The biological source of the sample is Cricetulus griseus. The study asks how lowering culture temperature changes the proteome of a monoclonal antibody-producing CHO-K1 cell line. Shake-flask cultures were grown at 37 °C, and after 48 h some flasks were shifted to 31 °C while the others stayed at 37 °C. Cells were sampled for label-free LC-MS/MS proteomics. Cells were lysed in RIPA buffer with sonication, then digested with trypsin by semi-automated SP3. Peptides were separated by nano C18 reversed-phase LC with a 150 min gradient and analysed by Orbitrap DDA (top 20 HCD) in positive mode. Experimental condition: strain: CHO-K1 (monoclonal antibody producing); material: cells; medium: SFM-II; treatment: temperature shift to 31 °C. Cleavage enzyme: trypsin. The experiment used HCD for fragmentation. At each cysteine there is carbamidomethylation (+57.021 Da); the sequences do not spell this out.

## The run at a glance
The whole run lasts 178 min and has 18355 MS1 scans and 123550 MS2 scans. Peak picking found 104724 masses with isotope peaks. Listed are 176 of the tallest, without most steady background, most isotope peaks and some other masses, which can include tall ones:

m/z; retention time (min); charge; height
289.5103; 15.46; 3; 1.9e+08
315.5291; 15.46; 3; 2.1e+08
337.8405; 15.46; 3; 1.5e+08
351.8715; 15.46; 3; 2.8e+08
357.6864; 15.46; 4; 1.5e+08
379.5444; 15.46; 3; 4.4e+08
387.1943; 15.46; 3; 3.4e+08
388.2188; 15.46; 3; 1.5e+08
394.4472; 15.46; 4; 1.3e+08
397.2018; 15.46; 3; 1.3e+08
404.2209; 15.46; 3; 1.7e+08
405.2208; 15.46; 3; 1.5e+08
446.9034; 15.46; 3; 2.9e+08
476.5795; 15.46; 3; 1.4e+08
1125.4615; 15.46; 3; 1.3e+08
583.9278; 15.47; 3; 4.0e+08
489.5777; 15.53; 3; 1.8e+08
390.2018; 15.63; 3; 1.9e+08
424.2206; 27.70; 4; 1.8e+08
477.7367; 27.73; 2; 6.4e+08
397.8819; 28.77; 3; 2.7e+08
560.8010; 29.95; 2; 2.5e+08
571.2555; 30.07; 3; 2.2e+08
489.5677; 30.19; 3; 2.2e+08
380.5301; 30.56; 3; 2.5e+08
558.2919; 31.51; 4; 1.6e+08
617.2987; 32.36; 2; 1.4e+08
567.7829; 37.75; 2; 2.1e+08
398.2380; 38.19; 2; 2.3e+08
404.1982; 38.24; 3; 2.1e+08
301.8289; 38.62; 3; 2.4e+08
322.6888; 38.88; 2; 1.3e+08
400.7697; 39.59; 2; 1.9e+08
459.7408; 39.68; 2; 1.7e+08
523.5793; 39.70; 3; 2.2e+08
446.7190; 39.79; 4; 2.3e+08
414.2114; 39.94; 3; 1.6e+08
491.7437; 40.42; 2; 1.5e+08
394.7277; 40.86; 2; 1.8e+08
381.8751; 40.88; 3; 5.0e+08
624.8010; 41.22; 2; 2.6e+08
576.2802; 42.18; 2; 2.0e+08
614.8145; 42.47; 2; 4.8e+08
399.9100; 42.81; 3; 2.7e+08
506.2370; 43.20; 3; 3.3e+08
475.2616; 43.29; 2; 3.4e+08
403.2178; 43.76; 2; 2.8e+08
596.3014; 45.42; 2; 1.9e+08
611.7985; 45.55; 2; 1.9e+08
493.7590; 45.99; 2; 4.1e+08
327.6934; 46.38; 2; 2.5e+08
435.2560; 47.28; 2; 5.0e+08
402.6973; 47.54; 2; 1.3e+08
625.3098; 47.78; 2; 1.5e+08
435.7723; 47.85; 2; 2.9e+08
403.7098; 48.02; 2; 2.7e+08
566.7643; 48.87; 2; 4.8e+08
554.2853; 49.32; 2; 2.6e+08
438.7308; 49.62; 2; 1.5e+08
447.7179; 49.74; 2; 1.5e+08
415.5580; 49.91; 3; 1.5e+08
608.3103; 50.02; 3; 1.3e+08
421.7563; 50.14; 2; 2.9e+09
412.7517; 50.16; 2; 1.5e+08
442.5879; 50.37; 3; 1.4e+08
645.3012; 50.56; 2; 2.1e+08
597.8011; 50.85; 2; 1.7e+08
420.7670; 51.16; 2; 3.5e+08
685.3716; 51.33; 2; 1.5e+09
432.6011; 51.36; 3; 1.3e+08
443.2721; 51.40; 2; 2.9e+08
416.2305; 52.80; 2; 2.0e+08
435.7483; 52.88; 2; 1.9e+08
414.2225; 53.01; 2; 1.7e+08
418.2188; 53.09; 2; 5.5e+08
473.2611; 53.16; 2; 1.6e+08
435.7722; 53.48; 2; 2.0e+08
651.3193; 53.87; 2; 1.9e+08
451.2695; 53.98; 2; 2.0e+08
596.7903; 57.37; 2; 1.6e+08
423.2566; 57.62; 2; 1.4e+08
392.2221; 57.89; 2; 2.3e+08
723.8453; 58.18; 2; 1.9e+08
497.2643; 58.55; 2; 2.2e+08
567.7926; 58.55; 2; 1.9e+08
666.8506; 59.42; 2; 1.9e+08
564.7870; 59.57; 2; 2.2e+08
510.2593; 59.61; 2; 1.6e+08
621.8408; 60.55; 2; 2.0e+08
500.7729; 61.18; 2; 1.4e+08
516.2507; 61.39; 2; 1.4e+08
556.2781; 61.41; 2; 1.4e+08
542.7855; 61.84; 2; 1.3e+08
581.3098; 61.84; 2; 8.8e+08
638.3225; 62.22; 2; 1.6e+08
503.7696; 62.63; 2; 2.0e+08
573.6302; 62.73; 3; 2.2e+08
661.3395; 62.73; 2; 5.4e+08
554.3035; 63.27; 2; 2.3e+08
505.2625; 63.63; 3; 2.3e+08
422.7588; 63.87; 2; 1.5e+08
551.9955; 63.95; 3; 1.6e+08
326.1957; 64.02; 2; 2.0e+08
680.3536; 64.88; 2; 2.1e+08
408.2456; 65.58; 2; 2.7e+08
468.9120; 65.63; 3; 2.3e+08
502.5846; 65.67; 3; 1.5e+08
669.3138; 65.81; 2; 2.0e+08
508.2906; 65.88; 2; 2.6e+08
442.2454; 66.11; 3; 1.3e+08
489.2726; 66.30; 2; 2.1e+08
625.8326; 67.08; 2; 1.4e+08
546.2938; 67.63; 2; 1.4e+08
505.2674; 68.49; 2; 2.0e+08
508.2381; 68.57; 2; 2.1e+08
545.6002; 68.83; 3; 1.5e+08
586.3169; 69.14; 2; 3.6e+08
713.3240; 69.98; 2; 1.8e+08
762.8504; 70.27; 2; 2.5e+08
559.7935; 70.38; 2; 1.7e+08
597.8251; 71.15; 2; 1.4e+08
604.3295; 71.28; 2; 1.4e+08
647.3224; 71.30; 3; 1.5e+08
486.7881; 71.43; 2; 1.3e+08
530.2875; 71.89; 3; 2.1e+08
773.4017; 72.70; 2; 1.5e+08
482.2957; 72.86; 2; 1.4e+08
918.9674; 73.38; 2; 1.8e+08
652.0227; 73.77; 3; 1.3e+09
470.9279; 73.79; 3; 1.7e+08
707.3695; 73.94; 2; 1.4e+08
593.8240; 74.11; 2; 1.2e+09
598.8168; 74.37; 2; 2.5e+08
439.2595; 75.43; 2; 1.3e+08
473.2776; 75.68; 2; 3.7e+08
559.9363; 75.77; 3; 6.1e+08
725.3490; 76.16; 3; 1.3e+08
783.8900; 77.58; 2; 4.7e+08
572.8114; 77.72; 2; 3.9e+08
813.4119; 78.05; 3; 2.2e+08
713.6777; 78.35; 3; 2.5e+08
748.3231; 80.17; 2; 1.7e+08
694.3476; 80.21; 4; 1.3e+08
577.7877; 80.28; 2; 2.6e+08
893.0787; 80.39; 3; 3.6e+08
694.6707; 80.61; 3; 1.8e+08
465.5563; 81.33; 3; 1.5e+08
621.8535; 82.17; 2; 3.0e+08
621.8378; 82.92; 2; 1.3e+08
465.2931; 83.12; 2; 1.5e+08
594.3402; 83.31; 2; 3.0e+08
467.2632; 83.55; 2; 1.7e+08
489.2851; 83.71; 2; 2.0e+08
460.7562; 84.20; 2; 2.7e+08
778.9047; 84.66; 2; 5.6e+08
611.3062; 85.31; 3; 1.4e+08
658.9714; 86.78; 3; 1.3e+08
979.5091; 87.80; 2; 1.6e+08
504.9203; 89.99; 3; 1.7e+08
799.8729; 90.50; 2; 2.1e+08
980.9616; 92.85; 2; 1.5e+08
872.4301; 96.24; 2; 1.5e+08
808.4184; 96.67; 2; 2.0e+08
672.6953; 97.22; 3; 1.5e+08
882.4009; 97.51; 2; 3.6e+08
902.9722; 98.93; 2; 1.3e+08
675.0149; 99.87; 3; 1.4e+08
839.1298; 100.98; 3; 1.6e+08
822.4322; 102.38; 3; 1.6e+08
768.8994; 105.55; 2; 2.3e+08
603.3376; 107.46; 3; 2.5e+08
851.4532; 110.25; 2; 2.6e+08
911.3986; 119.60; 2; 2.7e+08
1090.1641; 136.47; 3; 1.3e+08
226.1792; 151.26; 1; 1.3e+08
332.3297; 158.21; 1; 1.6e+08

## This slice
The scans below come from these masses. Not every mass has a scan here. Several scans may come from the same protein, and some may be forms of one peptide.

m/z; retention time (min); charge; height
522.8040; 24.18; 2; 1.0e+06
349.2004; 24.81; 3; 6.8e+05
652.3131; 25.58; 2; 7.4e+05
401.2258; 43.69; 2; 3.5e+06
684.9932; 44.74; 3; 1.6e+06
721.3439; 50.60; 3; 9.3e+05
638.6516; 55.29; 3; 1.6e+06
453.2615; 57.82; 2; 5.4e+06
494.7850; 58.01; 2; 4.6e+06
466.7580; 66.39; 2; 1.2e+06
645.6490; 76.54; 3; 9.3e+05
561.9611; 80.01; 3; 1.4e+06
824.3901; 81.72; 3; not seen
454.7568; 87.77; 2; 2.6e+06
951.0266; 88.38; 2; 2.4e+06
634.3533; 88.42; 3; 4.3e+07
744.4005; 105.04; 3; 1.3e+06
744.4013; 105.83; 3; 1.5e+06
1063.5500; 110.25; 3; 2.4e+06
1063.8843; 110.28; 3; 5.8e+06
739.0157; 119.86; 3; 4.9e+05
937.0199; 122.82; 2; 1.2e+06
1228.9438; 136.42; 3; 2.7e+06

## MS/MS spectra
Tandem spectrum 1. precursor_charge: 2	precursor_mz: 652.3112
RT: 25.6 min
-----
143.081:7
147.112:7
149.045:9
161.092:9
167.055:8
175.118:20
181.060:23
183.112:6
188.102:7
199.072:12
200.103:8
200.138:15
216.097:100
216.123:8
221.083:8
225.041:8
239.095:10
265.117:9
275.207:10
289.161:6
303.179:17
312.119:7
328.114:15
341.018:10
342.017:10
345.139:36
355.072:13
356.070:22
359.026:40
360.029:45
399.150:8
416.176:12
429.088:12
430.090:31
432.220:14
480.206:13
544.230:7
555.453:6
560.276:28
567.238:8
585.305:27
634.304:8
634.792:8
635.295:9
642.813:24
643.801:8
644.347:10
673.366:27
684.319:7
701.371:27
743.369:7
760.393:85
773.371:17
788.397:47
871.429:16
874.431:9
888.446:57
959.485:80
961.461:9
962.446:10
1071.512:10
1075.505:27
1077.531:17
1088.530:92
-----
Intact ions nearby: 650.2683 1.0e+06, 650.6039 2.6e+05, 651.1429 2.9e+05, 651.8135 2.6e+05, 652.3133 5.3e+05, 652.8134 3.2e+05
Annotated peaks:
175.12,y1
188.10,a2
199.07,b2-NH3
200.10,int. AQ
216.10,b2
303.18,y2
328.11,b3-NH3
345.14,b3
399.15,b4-NH3
416.18,b4
432.22,y3
544.23,b5
560.28,y4
643.80,precursor-NH3++
673.37,y5
743.37,y6-NH3
760.39,y6
871.43,y7-NH3
888.45,y7
959.49,y8
1071.51,y9-NH3
1088.53,y9
Candidates, best first:
1) SQEAQSLQEQR - 0.99
Source protein: Golgin subfamily A member 2 isoform X2 (Golga2, A0A9J7G9E8)

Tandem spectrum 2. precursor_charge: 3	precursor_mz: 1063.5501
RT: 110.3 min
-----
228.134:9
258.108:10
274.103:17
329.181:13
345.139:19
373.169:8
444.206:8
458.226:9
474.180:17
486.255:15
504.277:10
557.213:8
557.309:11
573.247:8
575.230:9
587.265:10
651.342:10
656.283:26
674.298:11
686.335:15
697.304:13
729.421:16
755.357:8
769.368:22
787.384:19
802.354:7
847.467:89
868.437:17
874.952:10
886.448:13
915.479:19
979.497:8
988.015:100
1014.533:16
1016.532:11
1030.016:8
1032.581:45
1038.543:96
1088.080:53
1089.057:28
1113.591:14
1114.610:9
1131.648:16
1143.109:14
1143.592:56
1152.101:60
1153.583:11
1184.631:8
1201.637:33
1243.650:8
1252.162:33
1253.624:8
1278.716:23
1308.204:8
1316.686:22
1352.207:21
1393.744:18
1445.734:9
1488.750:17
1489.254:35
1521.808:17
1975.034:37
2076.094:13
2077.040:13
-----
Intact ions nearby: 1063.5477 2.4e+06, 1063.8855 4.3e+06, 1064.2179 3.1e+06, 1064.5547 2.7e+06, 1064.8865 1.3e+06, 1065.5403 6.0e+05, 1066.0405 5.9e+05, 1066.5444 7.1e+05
Annotated peaks:
228.13,int. VQ
258.11,int. GEA
274.10,int. SGE
329.18,int. TVQ
345.14,int. SGEA
373.17,int. VSGE
458.23,int. ETVQ
486.26,b5
504.28,y4
651.34,y5
686.34,b7
769.37,b8-H2O
787.38,b8
847.47,y7
868.44,b9-H2O
886.45,b9
979.50,y17-NH3++
988.02,y17++
1030.02,y18-NH3++
1032.58,y9
1038.54,y18++
1088.08,y19++
1113.59,b11
1114.61,y10-NH3
1131.65,y10
1143.11,y20-H2O++
1143.59,y20-NH3++
1152.10,y20++
1201.64,y21++
1243.65,y22-NH3++
1252.16,y22++
1278.72,y11
1316.69,y23++
1352.21,y24++
1393.74,y12
1488.75,y27++
1489.25,y27++ 13C
1521.81,y13
1975.03,y17
2076.09,y18
Candidates, best first:
1) IVSGEAETVQVTPENLQDFVGKPVFTVER - 0.99
Source protein: Lon protease homolog, mitochondrial (Lonp1, A0A9J7G0I4)

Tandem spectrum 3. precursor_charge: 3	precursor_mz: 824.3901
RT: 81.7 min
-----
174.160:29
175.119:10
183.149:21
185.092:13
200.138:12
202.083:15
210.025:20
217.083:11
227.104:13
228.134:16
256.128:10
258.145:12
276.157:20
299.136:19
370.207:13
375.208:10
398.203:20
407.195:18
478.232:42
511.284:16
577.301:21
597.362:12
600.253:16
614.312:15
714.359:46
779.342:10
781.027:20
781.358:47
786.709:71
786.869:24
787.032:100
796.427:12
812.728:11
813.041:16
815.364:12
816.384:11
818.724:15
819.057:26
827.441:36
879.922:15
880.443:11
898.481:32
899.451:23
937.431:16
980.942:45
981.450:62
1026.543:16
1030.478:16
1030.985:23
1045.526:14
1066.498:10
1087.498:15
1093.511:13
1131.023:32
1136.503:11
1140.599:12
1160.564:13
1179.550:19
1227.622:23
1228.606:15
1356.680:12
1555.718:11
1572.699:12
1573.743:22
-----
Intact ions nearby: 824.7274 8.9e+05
Annotated peaks:
183.15,a2
185.09,int. PS
202.08,int. SN
217.08,int. SE
258.15,y2-H2O
276.16,y2
299.14,int. PSN
398.20,int. PSNV
407.20,y3
478.23,y4
511.28,b5
577.30,y5
614.31,y11++
714.36,y6
786.87,y14++
818.72,precursor-NH3+++
819.06,precursor-NH3+++ 13C
827.44,y7
879.92,y16++
898.48,y8
899.45,b9
937.43,y17++
980.94,y18++
981.45,y18++ 13C
1026.54,y9
1030.48,y19++
1030.99,y19++ 13C
1087.50,y20++
1131.02,y21++
1140.60,y10
1179.55,y22++
1227.62,y11
1356.68,y12
Candidates, best first:
1) IPSNVSDSVSEESNQALHVAMEK - 0.99
Source protein: Golgin subfamily A member 2 isoform X2 (Golga2, A0A9J7G9E8)

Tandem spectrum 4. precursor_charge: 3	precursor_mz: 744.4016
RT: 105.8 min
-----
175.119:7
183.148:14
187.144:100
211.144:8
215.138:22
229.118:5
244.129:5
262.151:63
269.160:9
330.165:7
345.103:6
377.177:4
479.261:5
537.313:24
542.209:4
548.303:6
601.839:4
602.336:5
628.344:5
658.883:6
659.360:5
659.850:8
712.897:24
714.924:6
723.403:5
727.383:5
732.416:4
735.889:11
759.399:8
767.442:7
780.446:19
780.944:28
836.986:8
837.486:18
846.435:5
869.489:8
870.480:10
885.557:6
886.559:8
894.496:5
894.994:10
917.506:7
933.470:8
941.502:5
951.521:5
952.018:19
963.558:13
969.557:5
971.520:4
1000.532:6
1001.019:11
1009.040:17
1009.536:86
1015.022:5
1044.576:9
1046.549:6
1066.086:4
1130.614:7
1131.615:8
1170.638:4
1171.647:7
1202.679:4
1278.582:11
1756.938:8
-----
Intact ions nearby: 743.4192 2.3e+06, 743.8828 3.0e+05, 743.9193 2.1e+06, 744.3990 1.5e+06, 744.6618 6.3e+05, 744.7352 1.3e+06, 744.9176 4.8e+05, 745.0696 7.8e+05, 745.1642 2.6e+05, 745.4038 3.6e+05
Annotated peaks:
175.12,y1
187.14,a2
215.14,b2
262.15,y2
330.17,b3
345.10,int. DND
377.18,y3
542.21,b5-NH3
601.84,y11++
602.34,y11++ 13C
714.92,y13++
780.45,y14++
780.94,y14++ 13C
836.99,y15++
894.50,y16++
951.52,y17++
1000.53,y18-NH3++
1009.04,y18++
1202.68,y11
Candidates, best first:
1) TLDNDIMLIKLASP(+15.99)VTLN(+0.98)SR - 0.90
Source protein: trypsin (I79_011403, G3HL18)

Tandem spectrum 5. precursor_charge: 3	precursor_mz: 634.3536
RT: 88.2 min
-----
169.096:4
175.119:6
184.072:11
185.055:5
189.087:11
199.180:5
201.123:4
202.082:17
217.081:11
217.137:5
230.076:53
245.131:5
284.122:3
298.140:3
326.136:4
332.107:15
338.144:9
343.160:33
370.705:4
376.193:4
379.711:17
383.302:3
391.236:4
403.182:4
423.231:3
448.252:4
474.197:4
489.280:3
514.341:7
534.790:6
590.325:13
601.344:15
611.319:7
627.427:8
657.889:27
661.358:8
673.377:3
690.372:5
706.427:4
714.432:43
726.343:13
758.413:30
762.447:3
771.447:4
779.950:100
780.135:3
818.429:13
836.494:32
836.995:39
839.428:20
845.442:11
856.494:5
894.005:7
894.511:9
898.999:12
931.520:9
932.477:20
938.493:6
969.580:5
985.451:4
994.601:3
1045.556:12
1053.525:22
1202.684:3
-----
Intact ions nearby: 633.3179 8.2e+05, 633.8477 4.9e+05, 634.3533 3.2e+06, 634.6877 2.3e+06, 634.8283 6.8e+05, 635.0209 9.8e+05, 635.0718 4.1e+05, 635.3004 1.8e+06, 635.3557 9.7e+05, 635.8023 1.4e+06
Annotated peaks:
175.12,y1
201.12,int. VT
202.08,a2
217.14,int. IM-CO
230.08,b2
245.13,int. IM
326.14,b3-NH3
343.16,b3
376.19,y3
474.20,b4
489.28,y4
590.33,y5
601.34,y11++
657.89,y12++
714.43,y13++
779.95,y14++
836.49,y15++
837.00,y15++ 13C
894.01,y16++
894.51,y16++ 13C
Candidates, best first:
1) NDIMLIKLASP(+15.99)VTLNSR - 0.99
Source protein: trypsin (I79_011403, G3HL18)

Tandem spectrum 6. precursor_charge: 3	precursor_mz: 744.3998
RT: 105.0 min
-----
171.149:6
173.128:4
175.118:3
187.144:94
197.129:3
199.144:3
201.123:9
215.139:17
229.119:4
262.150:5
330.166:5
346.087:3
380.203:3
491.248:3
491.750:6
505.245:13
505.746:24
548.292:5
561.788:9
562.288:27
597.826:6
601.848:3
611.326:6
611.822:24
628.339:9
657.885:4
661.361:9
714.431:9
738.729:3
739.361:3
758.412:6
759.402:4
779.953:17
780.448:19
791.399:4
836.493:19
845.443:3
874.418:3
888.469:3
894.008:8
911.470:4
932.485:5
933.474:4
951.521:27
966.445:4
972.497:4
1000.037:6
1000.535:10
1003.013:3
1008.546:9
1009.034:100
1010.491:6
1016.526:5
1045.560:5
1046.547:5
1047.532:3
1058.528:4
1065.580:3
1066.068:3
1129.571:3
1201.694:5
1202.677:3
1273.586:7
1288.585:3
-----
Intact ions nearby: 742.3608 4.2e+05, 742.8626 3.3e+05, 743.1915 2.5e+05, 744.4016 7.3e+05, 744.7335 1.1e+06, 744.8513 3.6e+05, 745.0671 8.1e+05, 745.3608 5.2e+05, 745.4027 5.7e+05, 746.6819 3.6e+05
The same precursor as scan 4. A modification may sit on another residue here, which would move the fragments between the two sites. The peaks in common include that scan's b2, b3, y1, y2, y17++ and y18++.
Annotated peaks:
173.13,int. VT-CO
175.12,y1
187.14,a2
197.13,b2-H2O
201.12,int. VT
215.14,b2
229.12,int. LD
262.15,y2
330.17,b3
346.09,int. DN(+0.98)D
657.89,y12++
714.43,y13++
738.73,precursor-NH3+++
779.95,y14++
780.45,y14++ 13C
836.49,y15++
894.01,y16++
951.52,y17++
1000.04,y18-H2O++
1000.54,y18-H2O++ 13C
1009.03,y18++
1065.58,y19++
1201.69,y11
Candidates, best first:
1) TLDN(+0.98)DIMLIKLASP(+15.99)VTLNSR - 0.85
Source protein: trypsin (I79_011403, G3HL18)

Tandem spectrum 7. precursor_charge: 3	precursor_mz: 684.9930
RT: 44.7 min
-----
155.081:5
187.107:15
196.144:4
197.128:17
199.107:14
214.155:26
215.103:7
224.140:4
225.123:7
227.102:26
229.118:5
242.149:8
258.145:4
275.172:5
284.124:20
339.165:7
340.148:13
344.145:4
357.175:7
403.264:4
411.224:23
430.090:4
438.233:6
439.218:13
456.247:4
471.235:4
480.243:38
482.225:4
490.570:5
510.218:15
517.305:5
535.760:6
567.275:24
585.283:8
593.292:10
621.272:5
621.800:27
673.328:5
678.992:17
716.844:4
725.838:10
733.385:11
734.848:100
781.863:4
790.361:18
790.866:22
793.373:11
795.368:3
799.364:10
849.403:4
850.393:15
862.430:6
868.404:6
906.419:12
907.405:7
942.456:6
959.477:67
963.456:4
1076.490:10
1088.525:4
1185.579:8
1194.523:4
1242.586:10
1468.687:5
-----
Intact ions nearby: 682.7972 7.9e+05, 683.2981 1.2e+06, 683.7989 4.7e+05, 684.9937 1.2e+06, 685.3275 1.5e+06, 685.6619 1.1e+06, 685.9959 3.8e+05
Annotated peaks:
155.08,int. GP
187.11,int. DV-CO
199.11,int. EP-CO
214.16,a2
215.10,int. DV
224.14,b2-H2O
225.12,b2-NH3
227.10,int. EP
229.12,int. LD
242.15,b2
258.15,y2-NH3
275.17,y2
284.12,int. PEG
339.17,b3-H2O
340.15,b3-NH3
344.15,int. DVE
357.18,b3
403.26,y3
438.23,b4-H2O
439.22,b4-NH3
456.25,b4
471.24,y8-H2O++
480.24,y8++
510.22,int. PEGPE
517.31,y4
535.76,y9-H2O++
567.28,b5-H2O
585.28,b5
593.29,y10++
621.80,y11++
678.99,precursor-H2O+++
725.84,y13-H2O++
733.39,y6
734.85,y13++
790.36,y14-H2O++
790.87,y14-NH3++
793.37,b7-H2O
799.36,y14++
850.39,b8-H2O
862.43,y7
868.40,b8
906.42,y16++
942.46,y8-NH3
959.48,y8
1076.49,b10-H2O
1088.53,y9
1185.58,y10
1242.59,y11
1468.69,y13
Candidates, best first:
1) QLDVEPEGPEPESENKQK - 0.99
Source protein: Lon protease homolog, mitochondrial (Lonp1, A0A9J7G0I4)

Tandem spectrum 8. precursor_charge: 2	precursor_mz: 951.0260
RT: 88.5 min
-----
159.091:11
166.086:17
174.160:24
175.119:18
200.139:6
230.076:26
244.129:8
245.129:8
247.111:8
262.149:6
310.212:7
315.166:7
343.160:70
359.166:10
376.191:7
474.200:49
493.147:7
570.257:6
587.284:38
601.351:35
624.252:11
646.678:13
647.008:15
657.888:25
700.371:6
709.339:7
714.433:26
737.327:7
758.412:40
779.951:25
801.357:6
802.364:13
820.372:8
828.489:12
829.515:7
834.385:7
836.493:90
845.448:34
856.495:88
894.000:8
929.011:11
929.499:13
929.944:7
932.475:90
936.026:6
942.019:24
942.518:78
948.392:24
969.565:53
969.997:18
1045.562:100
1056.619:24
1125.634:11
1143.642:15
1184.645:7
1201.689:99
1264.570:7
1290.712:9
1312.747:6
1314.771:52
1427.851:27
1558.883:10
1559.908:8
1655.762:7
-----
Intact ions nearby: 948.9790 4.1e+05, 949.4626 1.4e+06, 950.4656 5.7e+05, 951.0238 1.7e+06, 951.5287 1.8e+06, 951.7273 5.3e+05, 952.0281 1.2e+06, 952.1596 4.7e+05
Annotated peaks:
175.12,y1
230.08,b2
245.13,int. IM
262.15,y2
315.17,a3
343.16,b3
359.17,y3-NH3
376.19,y3
474.20,b4
570.26,b5-NH3
587.28,b5
601.35,y11++
657.89,y12++
700.37,b6
714.43,y13++
779.95,y14++
836.49,y15++
894.00,y16++
942.02,precursor-H2O++
942.52,precursor-NH3++
1201.69,y11
1314.77,y12
1427.85,y13
1558.88,y14
Candidates, best first:
1) NDIMLIKLASP(+15.99)VTLNSR - 0.40
Source protein: trypsin (I79_011403, G3HL18), if the peptide is right

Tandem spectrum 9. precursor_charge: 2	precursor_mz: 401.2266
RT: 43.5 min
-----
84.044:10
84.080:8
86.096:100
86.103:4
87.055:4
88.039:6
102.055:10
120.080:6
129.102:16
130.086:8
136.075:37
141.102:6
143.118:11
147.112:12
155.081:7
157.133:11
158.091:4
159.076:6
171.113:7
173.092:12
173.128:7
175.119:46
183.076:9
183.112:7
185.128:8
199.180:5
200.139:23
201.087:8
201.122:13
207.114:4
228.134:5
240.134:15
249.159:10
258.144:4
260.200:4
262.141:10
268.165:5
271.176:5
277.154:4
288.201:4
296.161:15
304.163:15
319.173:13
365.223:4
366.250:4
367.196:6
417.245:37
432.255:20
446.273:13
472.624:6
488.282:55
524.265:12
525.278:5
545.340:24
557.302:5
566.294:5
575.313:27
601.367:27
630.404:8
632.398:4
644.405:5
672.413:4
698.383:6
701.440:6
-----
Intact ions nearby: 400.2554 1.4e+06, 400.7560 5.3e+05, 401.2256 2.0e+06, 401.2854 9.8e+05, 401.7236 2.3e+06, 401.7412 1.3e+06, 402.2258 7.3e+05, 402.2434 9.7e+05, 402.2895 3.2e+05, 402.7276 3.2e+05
Annotated peaks:
84.04,imm E-H2O
86.10,imm L/I
102.06,a1
157.13,int. AL-CO
158.09,y1-NH3
173.09,a2
175.12,y1
183.08,b2-H2O
185.13,int. AL
201.09,b2
296.16,b3-H2O
304.16,y2
367.20,b4-H2O
417.25,y3
488.28,y4
601.37,y5
Candidates, best first:
1) EALALER - 0.99
Source protein: Lon protease homolog, mitochondrial (Lonp1, A0A9J7G0I4)

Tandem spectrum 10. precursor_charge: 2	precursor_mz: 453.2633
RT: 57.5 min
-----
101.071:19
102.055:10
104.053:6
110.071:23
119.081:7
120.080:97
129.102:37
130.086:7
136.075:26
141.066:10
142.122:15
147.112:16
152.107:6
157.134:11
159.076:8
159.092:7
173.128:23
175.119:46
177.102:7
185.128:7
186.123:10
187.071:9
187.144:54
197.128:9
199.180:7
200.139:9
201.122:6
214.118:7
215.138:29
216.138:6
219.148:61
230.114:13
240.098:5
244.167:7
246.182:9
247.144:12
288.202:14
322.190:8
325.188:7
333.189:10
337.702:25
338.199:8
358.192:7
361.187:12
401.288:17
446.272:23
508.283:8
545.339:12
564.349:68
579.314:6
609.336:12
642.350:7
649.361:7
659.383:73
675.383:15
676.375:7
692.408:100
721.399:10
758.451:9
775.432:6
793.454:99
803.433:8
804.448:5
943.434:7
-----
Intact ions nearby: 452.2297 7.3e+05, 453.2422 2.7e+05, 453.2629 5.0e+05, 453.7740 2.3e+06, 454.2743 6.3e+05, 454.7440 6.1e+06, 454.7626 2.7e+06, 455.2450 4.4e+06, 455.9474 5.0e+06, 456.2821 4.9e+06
Annotated peaks:
120.08,imm F
175.12,y1
219.15,a2
247.14,b2
333.19,y3
361.19,b3
446.27,y4
545.34,y5
659.38,y6
758.45,y7
Candidates, best first:
1) FVNVISAR - 0.99
Source protein: N-acetylglucosamine-1-phosphodiester alpha-N-acetylglucosaminidase (Nagpa, A0A8C2QPA0)

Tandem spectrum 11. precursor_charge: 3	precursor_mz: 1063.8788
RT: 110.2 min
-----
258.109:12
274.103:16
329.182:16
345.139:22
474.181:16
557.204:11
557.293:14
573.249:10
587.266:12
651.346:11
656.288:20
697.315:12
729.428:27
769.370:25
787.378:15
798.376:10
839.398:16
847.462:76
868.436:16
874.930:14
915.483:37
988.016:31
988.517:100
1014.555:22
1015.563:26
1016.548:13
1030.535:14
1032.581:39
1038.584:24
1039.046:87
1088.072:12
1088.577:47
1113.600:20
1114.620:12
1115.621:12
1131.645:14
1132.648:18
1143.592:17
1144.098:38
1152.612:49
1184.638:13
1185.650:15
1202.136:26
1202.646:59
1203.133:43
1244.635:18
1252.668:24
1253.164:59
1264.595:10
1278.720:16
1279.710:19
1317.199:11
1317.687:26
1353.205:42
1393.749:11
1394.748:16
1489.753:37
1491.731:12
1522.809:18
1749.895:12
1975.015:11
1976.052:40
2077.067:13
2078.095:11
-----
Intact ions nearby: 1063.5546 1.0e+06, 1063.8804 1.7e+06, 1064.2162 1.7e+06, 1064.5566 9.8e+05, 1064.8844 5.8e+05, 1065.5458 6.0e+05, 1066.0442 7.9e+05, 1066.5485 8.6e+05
Against scan 2, this peptide measures about 0.99 Da heavier. Shared peaks include scan 2's b8, b11, y5, y7, y9, y10, y11 and y12. Shifted by that mass, divided by the ion's charge: scan 2's y13 to 1522.81, y17 to 1976.05, y17++ to 988.52, y18 to 2077.07, y18++ to 1039.05.
Annotated peaks:
258.11,int. GEA
274.10,int. SGE
329.18,int. TVQ
557.29,b6
651.35,y5
769.37,b8-H2O
787.38,b8
847.46,y7
868.44,b9-H2O
988.52,y17++
1014.56,y9-H2O
1015.56,y9-NH3
1030.54,y18-NH3++
1032.58,y9
1039.05,y18++
1088.58,y19++
1113.60,b11
1114.62,y10-NH3
1115.62,y10-NH3 13C
1131.65,y10
1132.65,y10 13C
1143.59,y20-H2O++
1144.10,y20-NH3++
1152.61,y20++
1202.14,y21++
1202.65,y21++ 13C
1252.67,y22++
1253.16,y22++ 13C
1278.72,y11
1317.20,y23++
1393.75,y12
1394.75,y12 13C
1522.81,y13
1749.90,y15
1976.05,y17
2077.07,y18
Candidates, best first:
1) IVSGEAETVQVTPENLQ(+0.98)DFVGKPVFTVER - 0.70
2) IVSGEAETVQVTPEN(+0.98)LQDFVGKPVFTVER - 0.25
Source protein: Lon protease homolog, mitochondrial (Lonp1, A0A9J7G0I4)

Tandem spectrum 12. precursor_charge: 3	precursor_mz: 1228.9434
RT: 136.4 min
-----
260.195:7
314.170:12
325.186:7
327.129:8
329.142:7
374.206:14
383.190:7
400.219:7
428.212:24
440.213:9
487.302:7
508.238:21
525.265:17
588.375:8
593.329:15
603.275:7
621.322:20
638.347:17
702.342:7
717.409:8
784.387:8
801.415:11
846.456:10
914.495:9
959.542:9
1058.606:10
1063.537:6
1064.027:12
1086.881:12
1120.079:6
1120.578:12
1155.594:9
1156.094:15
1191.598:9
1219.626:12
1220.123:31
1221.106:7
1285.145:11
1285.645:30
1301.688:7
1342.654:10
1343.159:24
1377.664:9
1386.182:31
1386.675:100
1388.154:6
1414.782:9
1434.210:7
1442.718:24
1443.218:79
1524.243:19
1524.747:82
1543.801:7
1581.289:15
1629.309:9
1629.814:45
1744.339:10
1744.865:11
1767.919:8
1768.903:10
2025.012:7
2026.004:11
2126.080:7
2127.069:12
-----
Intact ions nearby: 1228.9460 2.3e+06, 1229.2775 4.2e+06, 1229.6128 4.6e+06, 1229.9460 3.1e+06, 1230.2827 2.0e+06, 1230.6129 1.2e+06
Annotated peaks:
260.20,y2
314.17,b3
325.19,int. NPI
327.13,int. DNP
374.21,int. PIY
400.22,a4
428.21,b4
440.21,int. DNPI
508.24,b5-NH3
525.27,b5
588.38,y5
621.32,b6-NH3
638.35,b6
717.41,y6
784.39,b7-NH3
801.42,b7
846.46,y7
914.50,b8
959.54,y8
1058.61,y9
1063.54,y19++
1120.08,y20++
1120.58,y20++ 13C
1155.59,y21++
1156.09,y21++ 13C
1219.63,y23++
1220.12,y23++ 13C
1285.15,y24++
1285.65,y24++ 13C
1301.69,y11
1342.65,y25++
1343.16,y25++ 13C
1377.66,y26-NH3++
1386.18,y26++
1386.68,y26++ 13C
1414.78,y12
1434.21,y27-NH3++
1442.72,y27++
1443.22,y27++ 13C
1524.24,y28++
1543.80,y13
1629.31,y30++
1767.92,y15
2025.01,y18
2026.00,y18 13C
2126.08,y19
2127.07,y19 13C
Candidates, best first:
1) VVDNPIYLSDMGAALTGAESHELQDVLEETNILK - 0.99
Source protein: Lon protease homolog, mitochondrial (Lonp1, A0A9J7G0I4)

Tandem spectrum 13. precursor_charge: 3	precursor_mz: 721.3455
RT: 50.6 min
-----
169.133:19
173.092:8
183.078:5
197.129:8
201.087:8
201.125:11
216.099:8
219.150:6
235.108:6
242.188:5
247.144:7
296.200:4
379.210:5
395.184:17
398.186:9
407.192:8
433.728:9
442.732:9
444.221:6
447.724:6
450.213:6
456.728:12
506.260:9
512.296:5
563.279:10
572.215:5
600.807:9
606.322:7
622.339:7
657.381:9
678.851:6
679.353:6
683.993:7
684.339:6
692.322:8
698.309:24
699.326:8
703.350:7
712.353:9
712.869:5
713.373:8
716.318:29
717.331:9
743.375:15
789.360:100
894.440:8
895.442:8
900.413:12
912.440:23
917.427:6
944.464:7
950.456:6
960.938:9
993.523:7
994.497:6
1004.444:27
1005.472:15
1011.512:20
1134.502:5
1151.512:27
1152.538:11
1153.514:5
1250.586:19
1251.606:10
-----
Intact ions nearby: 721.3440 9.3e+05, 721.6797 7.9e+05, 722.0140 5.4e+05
Annotated peaks:
169.13,int. PV-CO
173.09,a2
183.08,b2-H2O
197.13,int. PV
201.09,b2
201.13,y2-NH3
216.10,int. SQ
219.15,int. VF-CO
235.11,int. FS
247.14,int. VF
395.18,y7++
398.19,b8-H2O++
407.19,b8++
447.72,b9-H2O++
450.21,y8-H2O++
456.73,b9++
506.26,b10++
572.22,int. PESEE
692.32,y6
698.31,b7-H2O
716.32,b7
789.36,y7
894.44,b9-H2O
895.44,b9-H2O 13C
912.44,b9
917.43,y8
994.50,b10-NH3
1004.44,y9
1011.51,b10
1134.50,y10-NH3
1151.51,y10
1250.59,y11
Candidates, best first:
1) EASDKGQPVVFSQPESEEAK - 0.90
Source protein: Iron-sulfur cluster transfer protein NUBPL (LOC100760955, A0A8C2LGH1)

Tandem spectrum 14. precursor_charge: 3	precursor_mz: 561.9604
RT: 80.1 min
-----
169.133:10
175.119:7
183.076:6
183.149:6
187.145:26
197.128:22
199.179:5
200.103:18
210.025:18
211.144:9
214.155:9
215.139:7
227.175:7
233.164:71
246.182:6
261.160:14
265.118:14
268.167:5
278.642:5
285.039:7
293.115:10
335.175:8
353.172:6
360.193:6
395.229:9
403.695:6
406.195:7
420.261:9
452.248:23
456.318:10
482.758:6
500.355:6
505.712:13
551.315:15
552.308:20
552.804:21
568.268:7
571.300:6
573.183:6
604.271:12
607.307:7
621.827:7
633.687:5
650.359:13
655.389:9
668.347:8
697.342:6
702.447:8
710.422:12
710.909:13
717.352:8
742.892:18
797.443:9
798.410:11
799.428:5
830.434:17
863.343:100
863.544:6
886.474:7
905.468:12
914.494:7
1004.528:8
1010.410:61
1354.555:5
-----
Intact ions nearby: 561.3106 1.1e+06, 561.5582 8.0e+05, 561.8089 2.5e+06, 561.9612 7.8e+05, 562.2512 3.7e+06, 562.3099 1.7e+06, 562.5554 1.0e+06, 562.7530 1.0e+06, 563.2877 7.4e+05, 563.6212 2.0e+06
Annotated peaks:
183.08,b2-NH3
200.10,b2
571.30,y10++
607.31,y5
621.83,y11++
742.89,y13++
798.41,y14-NH3++
830.43,y7-H2O
905.47,y8
1004.53,y9
Candidates, best first:
1) AQLETHVGQLMESLK - 0.90
Source protein: Golgin subfamily A member 2 isoform X2 (Golga2, A0A9J7G9E8)

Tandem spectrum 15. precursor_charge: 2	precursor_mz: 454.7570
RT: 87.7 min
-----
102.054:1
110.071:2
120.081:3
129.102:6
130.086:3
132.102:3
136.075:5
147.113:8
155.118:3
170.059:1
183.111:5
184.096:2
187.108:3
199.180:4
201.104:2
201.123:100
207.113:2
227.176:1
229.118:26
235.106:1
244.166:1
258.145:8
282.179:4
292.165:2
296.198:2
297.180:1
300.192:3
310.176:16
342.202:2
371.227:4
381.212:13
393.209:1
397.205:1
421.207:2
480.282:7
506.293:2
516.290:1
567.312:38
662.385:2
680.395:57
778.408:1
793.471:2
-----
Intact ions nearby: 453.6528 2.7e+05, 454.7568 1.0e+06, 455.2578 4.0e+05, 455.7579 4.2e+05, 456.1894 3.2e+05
Annotated peaks:
102.05,imm E
129.10,y1-H2O
130.09,y1-NH3
136.08,imm Y
147.11,y1
199.18,int. LL-CO
201.12,a2
227.18,int. LL
229.12,b2
258.15,int. EK
292.17,y2-H2O
310.18,y2
342.20,b3
371.23,int. LEK
421.21,int. EKY
567.31,y4
662.39,y5-H2O
680.40,y5
Candidates, best first:
1) DLLEKYK - 0.99
Source protein: Ribonucleases P/MRP protein subunit POP1 isoform X2 (Pop1, A0A9J7KD65)

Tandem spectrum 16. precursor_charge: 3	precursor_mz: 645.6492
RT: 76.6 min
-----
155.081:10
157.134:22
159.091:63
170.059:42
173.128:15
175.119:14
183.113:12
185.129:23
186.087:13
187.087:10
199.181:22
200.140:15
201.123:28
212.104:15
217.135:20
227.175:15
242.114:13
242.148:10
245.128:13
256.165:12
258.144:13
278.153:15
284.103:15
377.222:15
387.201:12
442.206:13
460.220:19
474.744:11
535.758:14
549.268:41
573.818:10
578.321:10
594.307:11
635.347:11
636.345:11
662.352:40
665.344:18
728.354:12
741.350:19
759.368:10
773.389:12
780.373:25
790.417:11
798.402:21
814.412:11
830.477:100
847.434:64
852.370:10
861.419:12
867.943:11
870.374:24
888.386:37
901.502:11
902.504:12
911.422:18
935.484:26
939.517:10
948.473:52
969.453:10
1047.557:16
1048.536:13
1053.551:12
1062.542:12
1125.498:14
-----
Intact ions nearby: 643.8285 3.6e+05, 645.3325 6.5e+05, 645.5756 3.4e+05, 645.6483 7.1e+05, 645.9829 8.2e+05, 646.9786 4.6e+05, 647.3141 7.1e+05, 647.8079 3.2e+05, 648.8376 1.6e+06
Annotated peaks:
187.09,b3++
258.14,int. GSL
278.15,y2
377.22,y3
387.20,y7-NH3++
474.74,y9++
535.76,b10-H2O++
549.27,y5
636.35,y12-H2O++
662.35,y6
741.35,b7-H2O
773.39,y7-NH3
790.42,y7
847.43,y8
870.37,b8-H2O
888.39,b8
948.47,y9
969.45,b9-H2O
1047.56,y10
Candidates, best first:
1) EDKEGSLEVTGQLGDVMK - 0.99
Source protein: Lon protease homolog, mitochondrial (Lonp1, A0A9J7G0I4)

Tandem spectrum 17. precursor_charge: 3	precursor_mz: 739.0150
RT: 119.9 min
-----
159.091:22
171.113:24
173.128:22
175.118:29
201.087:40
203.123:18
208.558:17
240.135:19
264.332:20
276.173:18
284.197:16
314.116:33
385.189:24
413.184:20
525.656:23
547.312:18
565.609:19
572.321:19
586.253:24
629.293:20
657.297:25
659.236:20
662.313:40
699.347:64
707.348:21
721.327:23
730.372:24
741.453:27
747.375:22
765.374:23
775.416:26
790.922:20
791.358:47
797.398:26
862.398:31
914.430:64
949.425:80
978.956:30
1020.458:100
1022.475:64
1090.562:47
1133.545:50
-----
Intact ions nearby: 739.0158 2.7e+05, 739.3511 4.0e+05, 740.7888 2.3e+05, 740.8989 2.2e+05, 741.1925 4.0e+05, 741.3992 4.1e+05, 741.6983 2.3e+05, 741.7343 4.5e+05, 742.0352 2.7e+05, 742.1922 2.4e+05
Annotated peaks:
175.12,y1
201.09,b2
314.12,b3-H2O
413.18,b4-H2O
662.31,y5
791.36,y6
862.40,y7
949.43,y8
1020.46,y9
1133.55,y10
Candidates, best first:
1) EAMVAFFNTAIASAEEEQTR - 0.90
Source protein: Golgin subfamily A member 2 isoform X2 (Golga2, A0A9J7G9E8)

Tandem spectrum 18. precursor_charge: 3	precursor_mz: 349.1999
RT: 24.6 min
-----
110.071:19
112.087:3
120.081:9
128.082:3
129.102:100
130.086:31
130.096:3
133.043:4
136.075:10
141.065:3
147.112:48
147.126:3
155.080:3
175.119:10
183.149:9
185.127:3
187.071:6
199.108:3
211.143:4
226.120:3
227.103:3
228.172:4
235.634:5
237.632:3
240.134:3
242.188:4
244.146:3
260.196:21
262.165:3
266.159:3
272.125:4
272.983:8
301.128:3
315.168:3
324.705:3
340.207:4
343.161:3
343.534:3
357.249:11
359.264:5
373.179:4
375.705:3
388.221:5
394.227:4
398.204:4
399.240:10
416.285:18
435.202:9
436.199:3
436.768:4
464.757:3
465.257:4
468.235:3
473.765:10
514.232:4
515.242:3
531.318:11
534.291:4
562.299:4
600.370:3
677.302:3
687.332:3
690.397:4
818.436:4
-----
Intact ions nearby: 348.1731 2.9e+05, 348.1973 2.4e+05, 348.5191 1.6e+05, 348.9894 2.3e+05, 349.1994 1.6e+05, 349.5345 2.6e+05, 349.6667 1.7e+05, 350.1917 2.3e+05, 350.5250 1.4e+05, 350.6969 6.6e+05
Annotated peaks:
129.10,y1-H2O
130.09,y1-NH3
147.11,y1
199.11,b4-NH3++
211.14,b2-NH3
228.17,b2
242.19,y2-H2O
260.20,y2
266.16,y5++
272.13,int. N(+0.98)GV
315.17,int. KAD
359.26,y3
416.29,y4
464.76,y9-H2O++
465.26,y9-NH3++
473.77,y9++
531.32,y5
687.33,b7
818.44,y8
Candidates, best first:
1) VKADTN(+0.98)GVIK - 0.99
Source protein: RNA helicase (LOC100766941, G3IG25)

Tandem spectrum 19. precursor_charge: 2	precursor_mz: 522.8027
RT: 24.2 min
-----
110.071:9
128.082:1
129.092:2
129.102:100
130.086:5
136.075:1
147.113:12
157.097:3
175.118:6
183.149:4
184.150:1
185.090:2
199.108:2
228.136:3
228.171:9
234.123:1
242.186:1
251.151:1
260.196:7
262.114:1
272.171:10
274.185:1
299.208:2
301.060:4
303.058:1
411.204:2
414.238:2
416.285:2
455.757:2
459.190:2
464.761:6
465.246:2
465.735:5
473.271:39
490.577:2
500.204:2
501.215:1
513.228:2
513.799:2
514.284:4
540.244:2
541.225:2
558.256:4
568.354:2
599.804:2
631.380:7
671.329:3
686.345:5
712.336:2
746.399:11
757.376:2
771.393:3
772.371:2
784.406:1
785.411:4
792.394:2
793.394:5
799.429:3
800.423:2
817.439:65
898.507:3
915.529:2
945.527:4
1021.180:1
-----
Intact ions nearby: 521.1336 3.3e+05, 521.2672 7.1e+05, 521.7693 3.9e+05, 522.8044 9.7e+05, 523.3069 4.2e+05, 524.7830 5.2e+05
Relative to scan 18, the neutral mass is about 0.99 Da lighter. The peaks in common include scan 18's b2, y1, y2 and y4. Moved by the same mass, divided by the ion's charge: scan 18's b7 to 686.35, y8 to 817.44, y9++ to 473.27.
Annotated peaks:
129.10,y1-H2O
130.09,y1-NH3
147.11,y1
157.10,int. GV
228.17,b2
242.19,y2-H2O
260.20,y2
299.21,b3
414.24,b4
416.29,y4
464.76,y9-NH3++
473.27,y9++
513.80,precursor-H2O++
514.28,precursor-NH3++
631.38,y6
686.35,b7
746.40,y7
785.41,b8
799.43,y8-H2O
800.42,y8-NH3
817.44,y8
898.51,b9
945.53,y9
Candidates, best first:
1) VKADTNGVIK - 0.99
Source protein: RNA helicase (LOC100766941, G3IG25)

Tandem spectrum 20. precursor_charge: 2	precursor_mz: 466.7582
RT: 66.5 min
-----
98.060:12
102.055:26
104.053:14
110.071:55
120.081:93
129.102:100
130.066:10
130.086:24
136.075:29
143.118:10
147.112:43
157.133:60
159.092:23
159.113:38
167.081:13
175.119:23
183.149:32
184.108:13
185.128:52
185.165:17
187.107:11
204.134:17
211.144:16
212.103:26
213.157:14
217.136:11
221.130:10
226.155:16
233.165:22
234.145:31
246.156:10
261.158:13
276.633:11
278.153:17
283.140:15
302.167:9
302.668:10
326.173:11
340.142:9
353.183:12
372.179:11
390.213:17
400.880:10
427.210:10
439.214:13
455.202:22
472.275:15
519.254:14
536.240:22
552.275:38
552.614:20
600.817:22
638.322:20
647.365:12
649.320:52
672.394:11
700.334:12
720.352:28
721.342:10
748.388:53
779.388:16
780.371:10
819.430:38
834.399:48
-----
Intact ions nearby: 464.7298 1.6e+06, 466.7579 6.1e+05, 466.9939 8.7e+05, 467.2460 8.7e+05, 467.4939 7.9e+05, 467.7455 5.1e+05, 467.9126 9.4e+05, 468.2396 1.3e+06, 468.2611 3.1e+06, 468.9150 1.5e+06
Annotated peaks:
102.06,imm E
104.05,imm M
129.10,y1-H2O
130.09,y1-NH3
147.11,y1
157.13,a2
185.13,b2
278.15,y2
536.24,y4
649.32,y5
748.39,y6
819.43,y7
Candidates, best first:
1) LAVLEEMK - 0.99
Source protein: Ribonucleases P/MRP protein subunit POP1 isoform X2 (Pop1, A0A9J7KD65)

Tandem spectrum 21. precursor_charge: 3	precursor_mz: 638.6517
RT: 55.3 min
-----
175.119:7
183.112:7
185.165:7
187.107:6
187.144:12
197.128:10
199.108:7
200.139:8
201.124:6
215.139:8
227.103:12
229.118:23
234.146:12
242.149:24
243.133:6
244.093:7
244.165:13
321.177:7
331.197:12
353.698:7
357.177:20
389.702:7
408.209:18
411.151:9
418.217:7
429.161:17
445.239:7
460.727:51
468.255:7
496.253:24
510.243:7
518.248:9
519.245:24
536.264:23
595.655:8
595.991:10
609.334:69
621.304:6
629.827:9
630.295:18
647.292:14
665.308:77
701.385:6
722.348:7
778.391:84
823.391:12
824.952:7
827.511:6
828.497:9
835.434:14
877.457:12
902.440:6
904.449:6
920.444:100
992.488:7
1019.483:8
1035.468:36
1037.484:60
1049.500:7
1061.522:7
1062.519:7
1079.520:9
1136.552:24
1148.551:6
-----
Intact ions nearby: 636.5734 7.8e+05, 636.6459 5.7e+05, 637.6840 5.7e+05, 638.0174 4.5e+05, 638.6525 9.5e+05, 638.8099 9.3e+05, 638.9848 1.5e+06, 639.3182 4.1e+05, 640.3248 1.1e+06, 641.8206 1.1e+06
Annotated peaks:
199.11,int. PE-CO
215.14,int. IE-CO
227.10,int. PE
234.15,y2
243.13,int. IE
321.18,y3
353.70,b7++
389.70,y7++
408.21,y4
418.22,b8++
429.16,int. PESD
468.26,a5
496.25,b5
510.24,b10-H2O++
518.25,y5-H2O
519.25,b10++
536.26,y5
609.33,b6
647.29,y6-H2O
665.31,y6
778.39,y7
835.43,b8
877.46,y8
904.45,b9-H2O
992.49,y9
1019.48,b10-H2O
1037.48,b10
1061.52,y10-H2O
1062.52,y10-H2O 13C
1079.52,y10
1136.55,b11
Candidates, best first:
1) TGTHVLPESDVIEQSSSK - 0.99
Source protein: Ribonucleases P/MRP protein subunit POP1 isoform X2 (Pop1, A0A9J7KD65)

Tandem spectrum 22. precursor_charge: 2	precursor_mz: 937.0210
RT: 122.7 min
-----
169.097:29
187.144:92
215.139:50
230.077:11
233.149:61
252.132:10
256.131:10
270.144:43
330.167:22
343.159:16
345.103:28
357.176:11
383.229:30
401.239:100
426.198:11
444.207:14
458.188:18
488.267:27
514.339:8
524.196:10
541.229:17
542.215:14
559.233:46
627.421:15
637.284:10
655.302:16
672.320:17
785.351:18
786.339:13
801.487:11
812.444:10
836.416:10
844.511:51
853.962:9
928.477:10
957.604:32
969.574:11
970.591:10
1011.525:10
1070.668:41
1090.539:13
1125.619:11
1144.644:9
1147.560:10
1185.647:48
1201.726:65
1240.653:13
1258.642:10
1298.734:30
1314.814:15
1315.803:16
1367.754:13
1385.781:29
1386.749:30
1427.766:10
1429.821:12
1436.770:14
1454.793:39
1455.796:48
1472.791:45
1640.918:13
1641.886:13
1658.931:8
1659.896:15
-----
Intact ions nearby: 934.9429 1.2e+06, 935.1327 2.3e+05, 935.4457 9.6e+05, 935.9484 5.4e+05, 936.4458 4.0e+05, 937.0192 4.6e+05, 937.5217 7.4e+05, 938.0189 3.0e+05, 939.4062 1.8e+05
Relative to scan 4, this peptide measures about 358.16 Da lighter. Recurring here: that scan's b2 and b3. Moved by the same mass: that scan's y11 to 844.51 (y8 here).
Annotated peaks:
187.14,a2
215.14,b2
230.08,int. DN
233.15,y2
330.17,b3
343.16,int. LDN
345.10,int. DND
426.20,b4-H2O
444.21,b4
458.19,int. LDND
541.23,b5-H2O
542.22,b5-NH3
559.23,b5
655.30,b6-NH3
672.32,b6
785.35,b7-H2O
786.34,b7-NH3
812.44,b15-NH3++
844.51,y8
957.60,y9
1011.53,b9-H2O
1070.67,y10
1201.73,y11
1314.81,y12
1429.82,y13
1640.92,b15
1641.89,y15-NH3
1658.93,y15
Candidates, best first:
1) TLDNDIMLIKLASP(+15.99)VTL - 0.70
Source protein: trypsin (I79_011403, G3HL18), if the peptide is right

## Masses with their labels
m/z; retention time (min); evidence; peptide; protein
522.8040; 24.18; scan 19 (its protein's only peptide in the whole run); VKADTNGVIK; RNA helicase (G3IG25) (rests on one peptide)
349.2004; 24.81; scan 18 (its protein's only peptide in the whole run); VKADTN(+0.98)GVIK; RNA helicase (G3IG25) (rests on one peptide)
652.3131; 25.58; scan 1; SQEAQSLQEQR; Golga2
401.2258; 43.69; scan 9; EALALER; Lonp1
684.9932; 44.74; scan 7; QLDVEPEGPEPESENKQK; Lonp1
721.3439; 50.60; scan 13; EASDKGQPVVFSQPESEEAK; Iron-sulfur cluster transfer protein NUBPL (A0A8C2LGH1)
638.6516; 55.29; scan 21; TGTHVLPESDVIEQSSSK; Pop1
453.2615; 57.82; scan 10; FVNVISAR; Nagpa
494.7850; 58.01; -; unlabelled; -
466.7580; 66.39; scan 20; LAVLEEMK; Pop1
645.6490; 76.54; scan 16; EDKEGSLEVTGQLGDVMK; Lonp1
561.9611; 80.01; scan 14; AQLETHVGQLMESLK; Golga2
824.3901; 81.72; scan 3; IPSNVSDSVSEESNQALHVAMEK; Golga2
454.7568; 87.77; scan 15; DLLEKYK; Pop1
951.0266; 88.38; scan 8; NDIMLIKLASP(+15.99)VTLNSR (only a guess); trypsin (G3HL18), if the peptide is right
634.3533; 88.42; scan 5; NDIMLIKLASP(+15.99)VTLNSR; trypsin (G3HL18)
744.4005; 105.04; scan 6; TLDN(+0.98)DIMLIKLASP(+15.99)VTLNSR; trypsin (G3HL18)
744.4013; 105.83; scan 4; TLDNDIMLIKLASP(+15.99)VTLN(+0.98)SR; trypsin (G3HL18)
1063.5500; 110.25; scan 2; IVSGEAETVQVTPENLQDFVGKPVFTVER; Lonp1
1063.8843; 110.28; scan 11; IVSGEAETVQVTPENLQ(+0.98)DFVGKPVFTVER (site uncertain); Lonp1
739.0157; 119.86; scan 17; EAMVAFFNTAIASAEEEQTR; Golga2
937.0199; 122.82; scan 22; TLDNDIMLIKLASP(+15.99)VTL (uncertain); trypsin (G3HL18), if the peptide is right
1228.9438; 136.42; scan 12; VVDNPIYLSDMGAALTGAESHELQDVLEETNILK; Lonp1

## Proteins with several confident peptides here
- Scans 1, 3, 14 and 17: 4 peptides of Golgin subfamily A member 2 isoform X2 (Golga2, A0A9J7G9E8). These scans cover residues 405-419, 634-644, 782-801 and 827-849 of its 1044 residues.
- Scans 2, 7, 9, 11, 12 and 16: 5 peptides of Lon protease homolog, mitochondrial (Lonp1, A0A9J7G0I4). These scans cover residues 217-234, 324-357, 727-755, 794-811 and 954-960 of its 960 residues.
- Scans 4, 5 and 6: 2 peptides of trypsin (I79_011403, G3HL18). These scans cover residues 109-128 of its 252 residues. Scans 8 and 22 may belong here too.
- Scans 15, 20 and 21: 3 peptides of Ribonucleases P/MRP protein subunit POP1 isoform X2 (Pop1, A0A9J7KD65). These scans cover residues 101-118, 377-384 and 719-725 of its 1048 residues.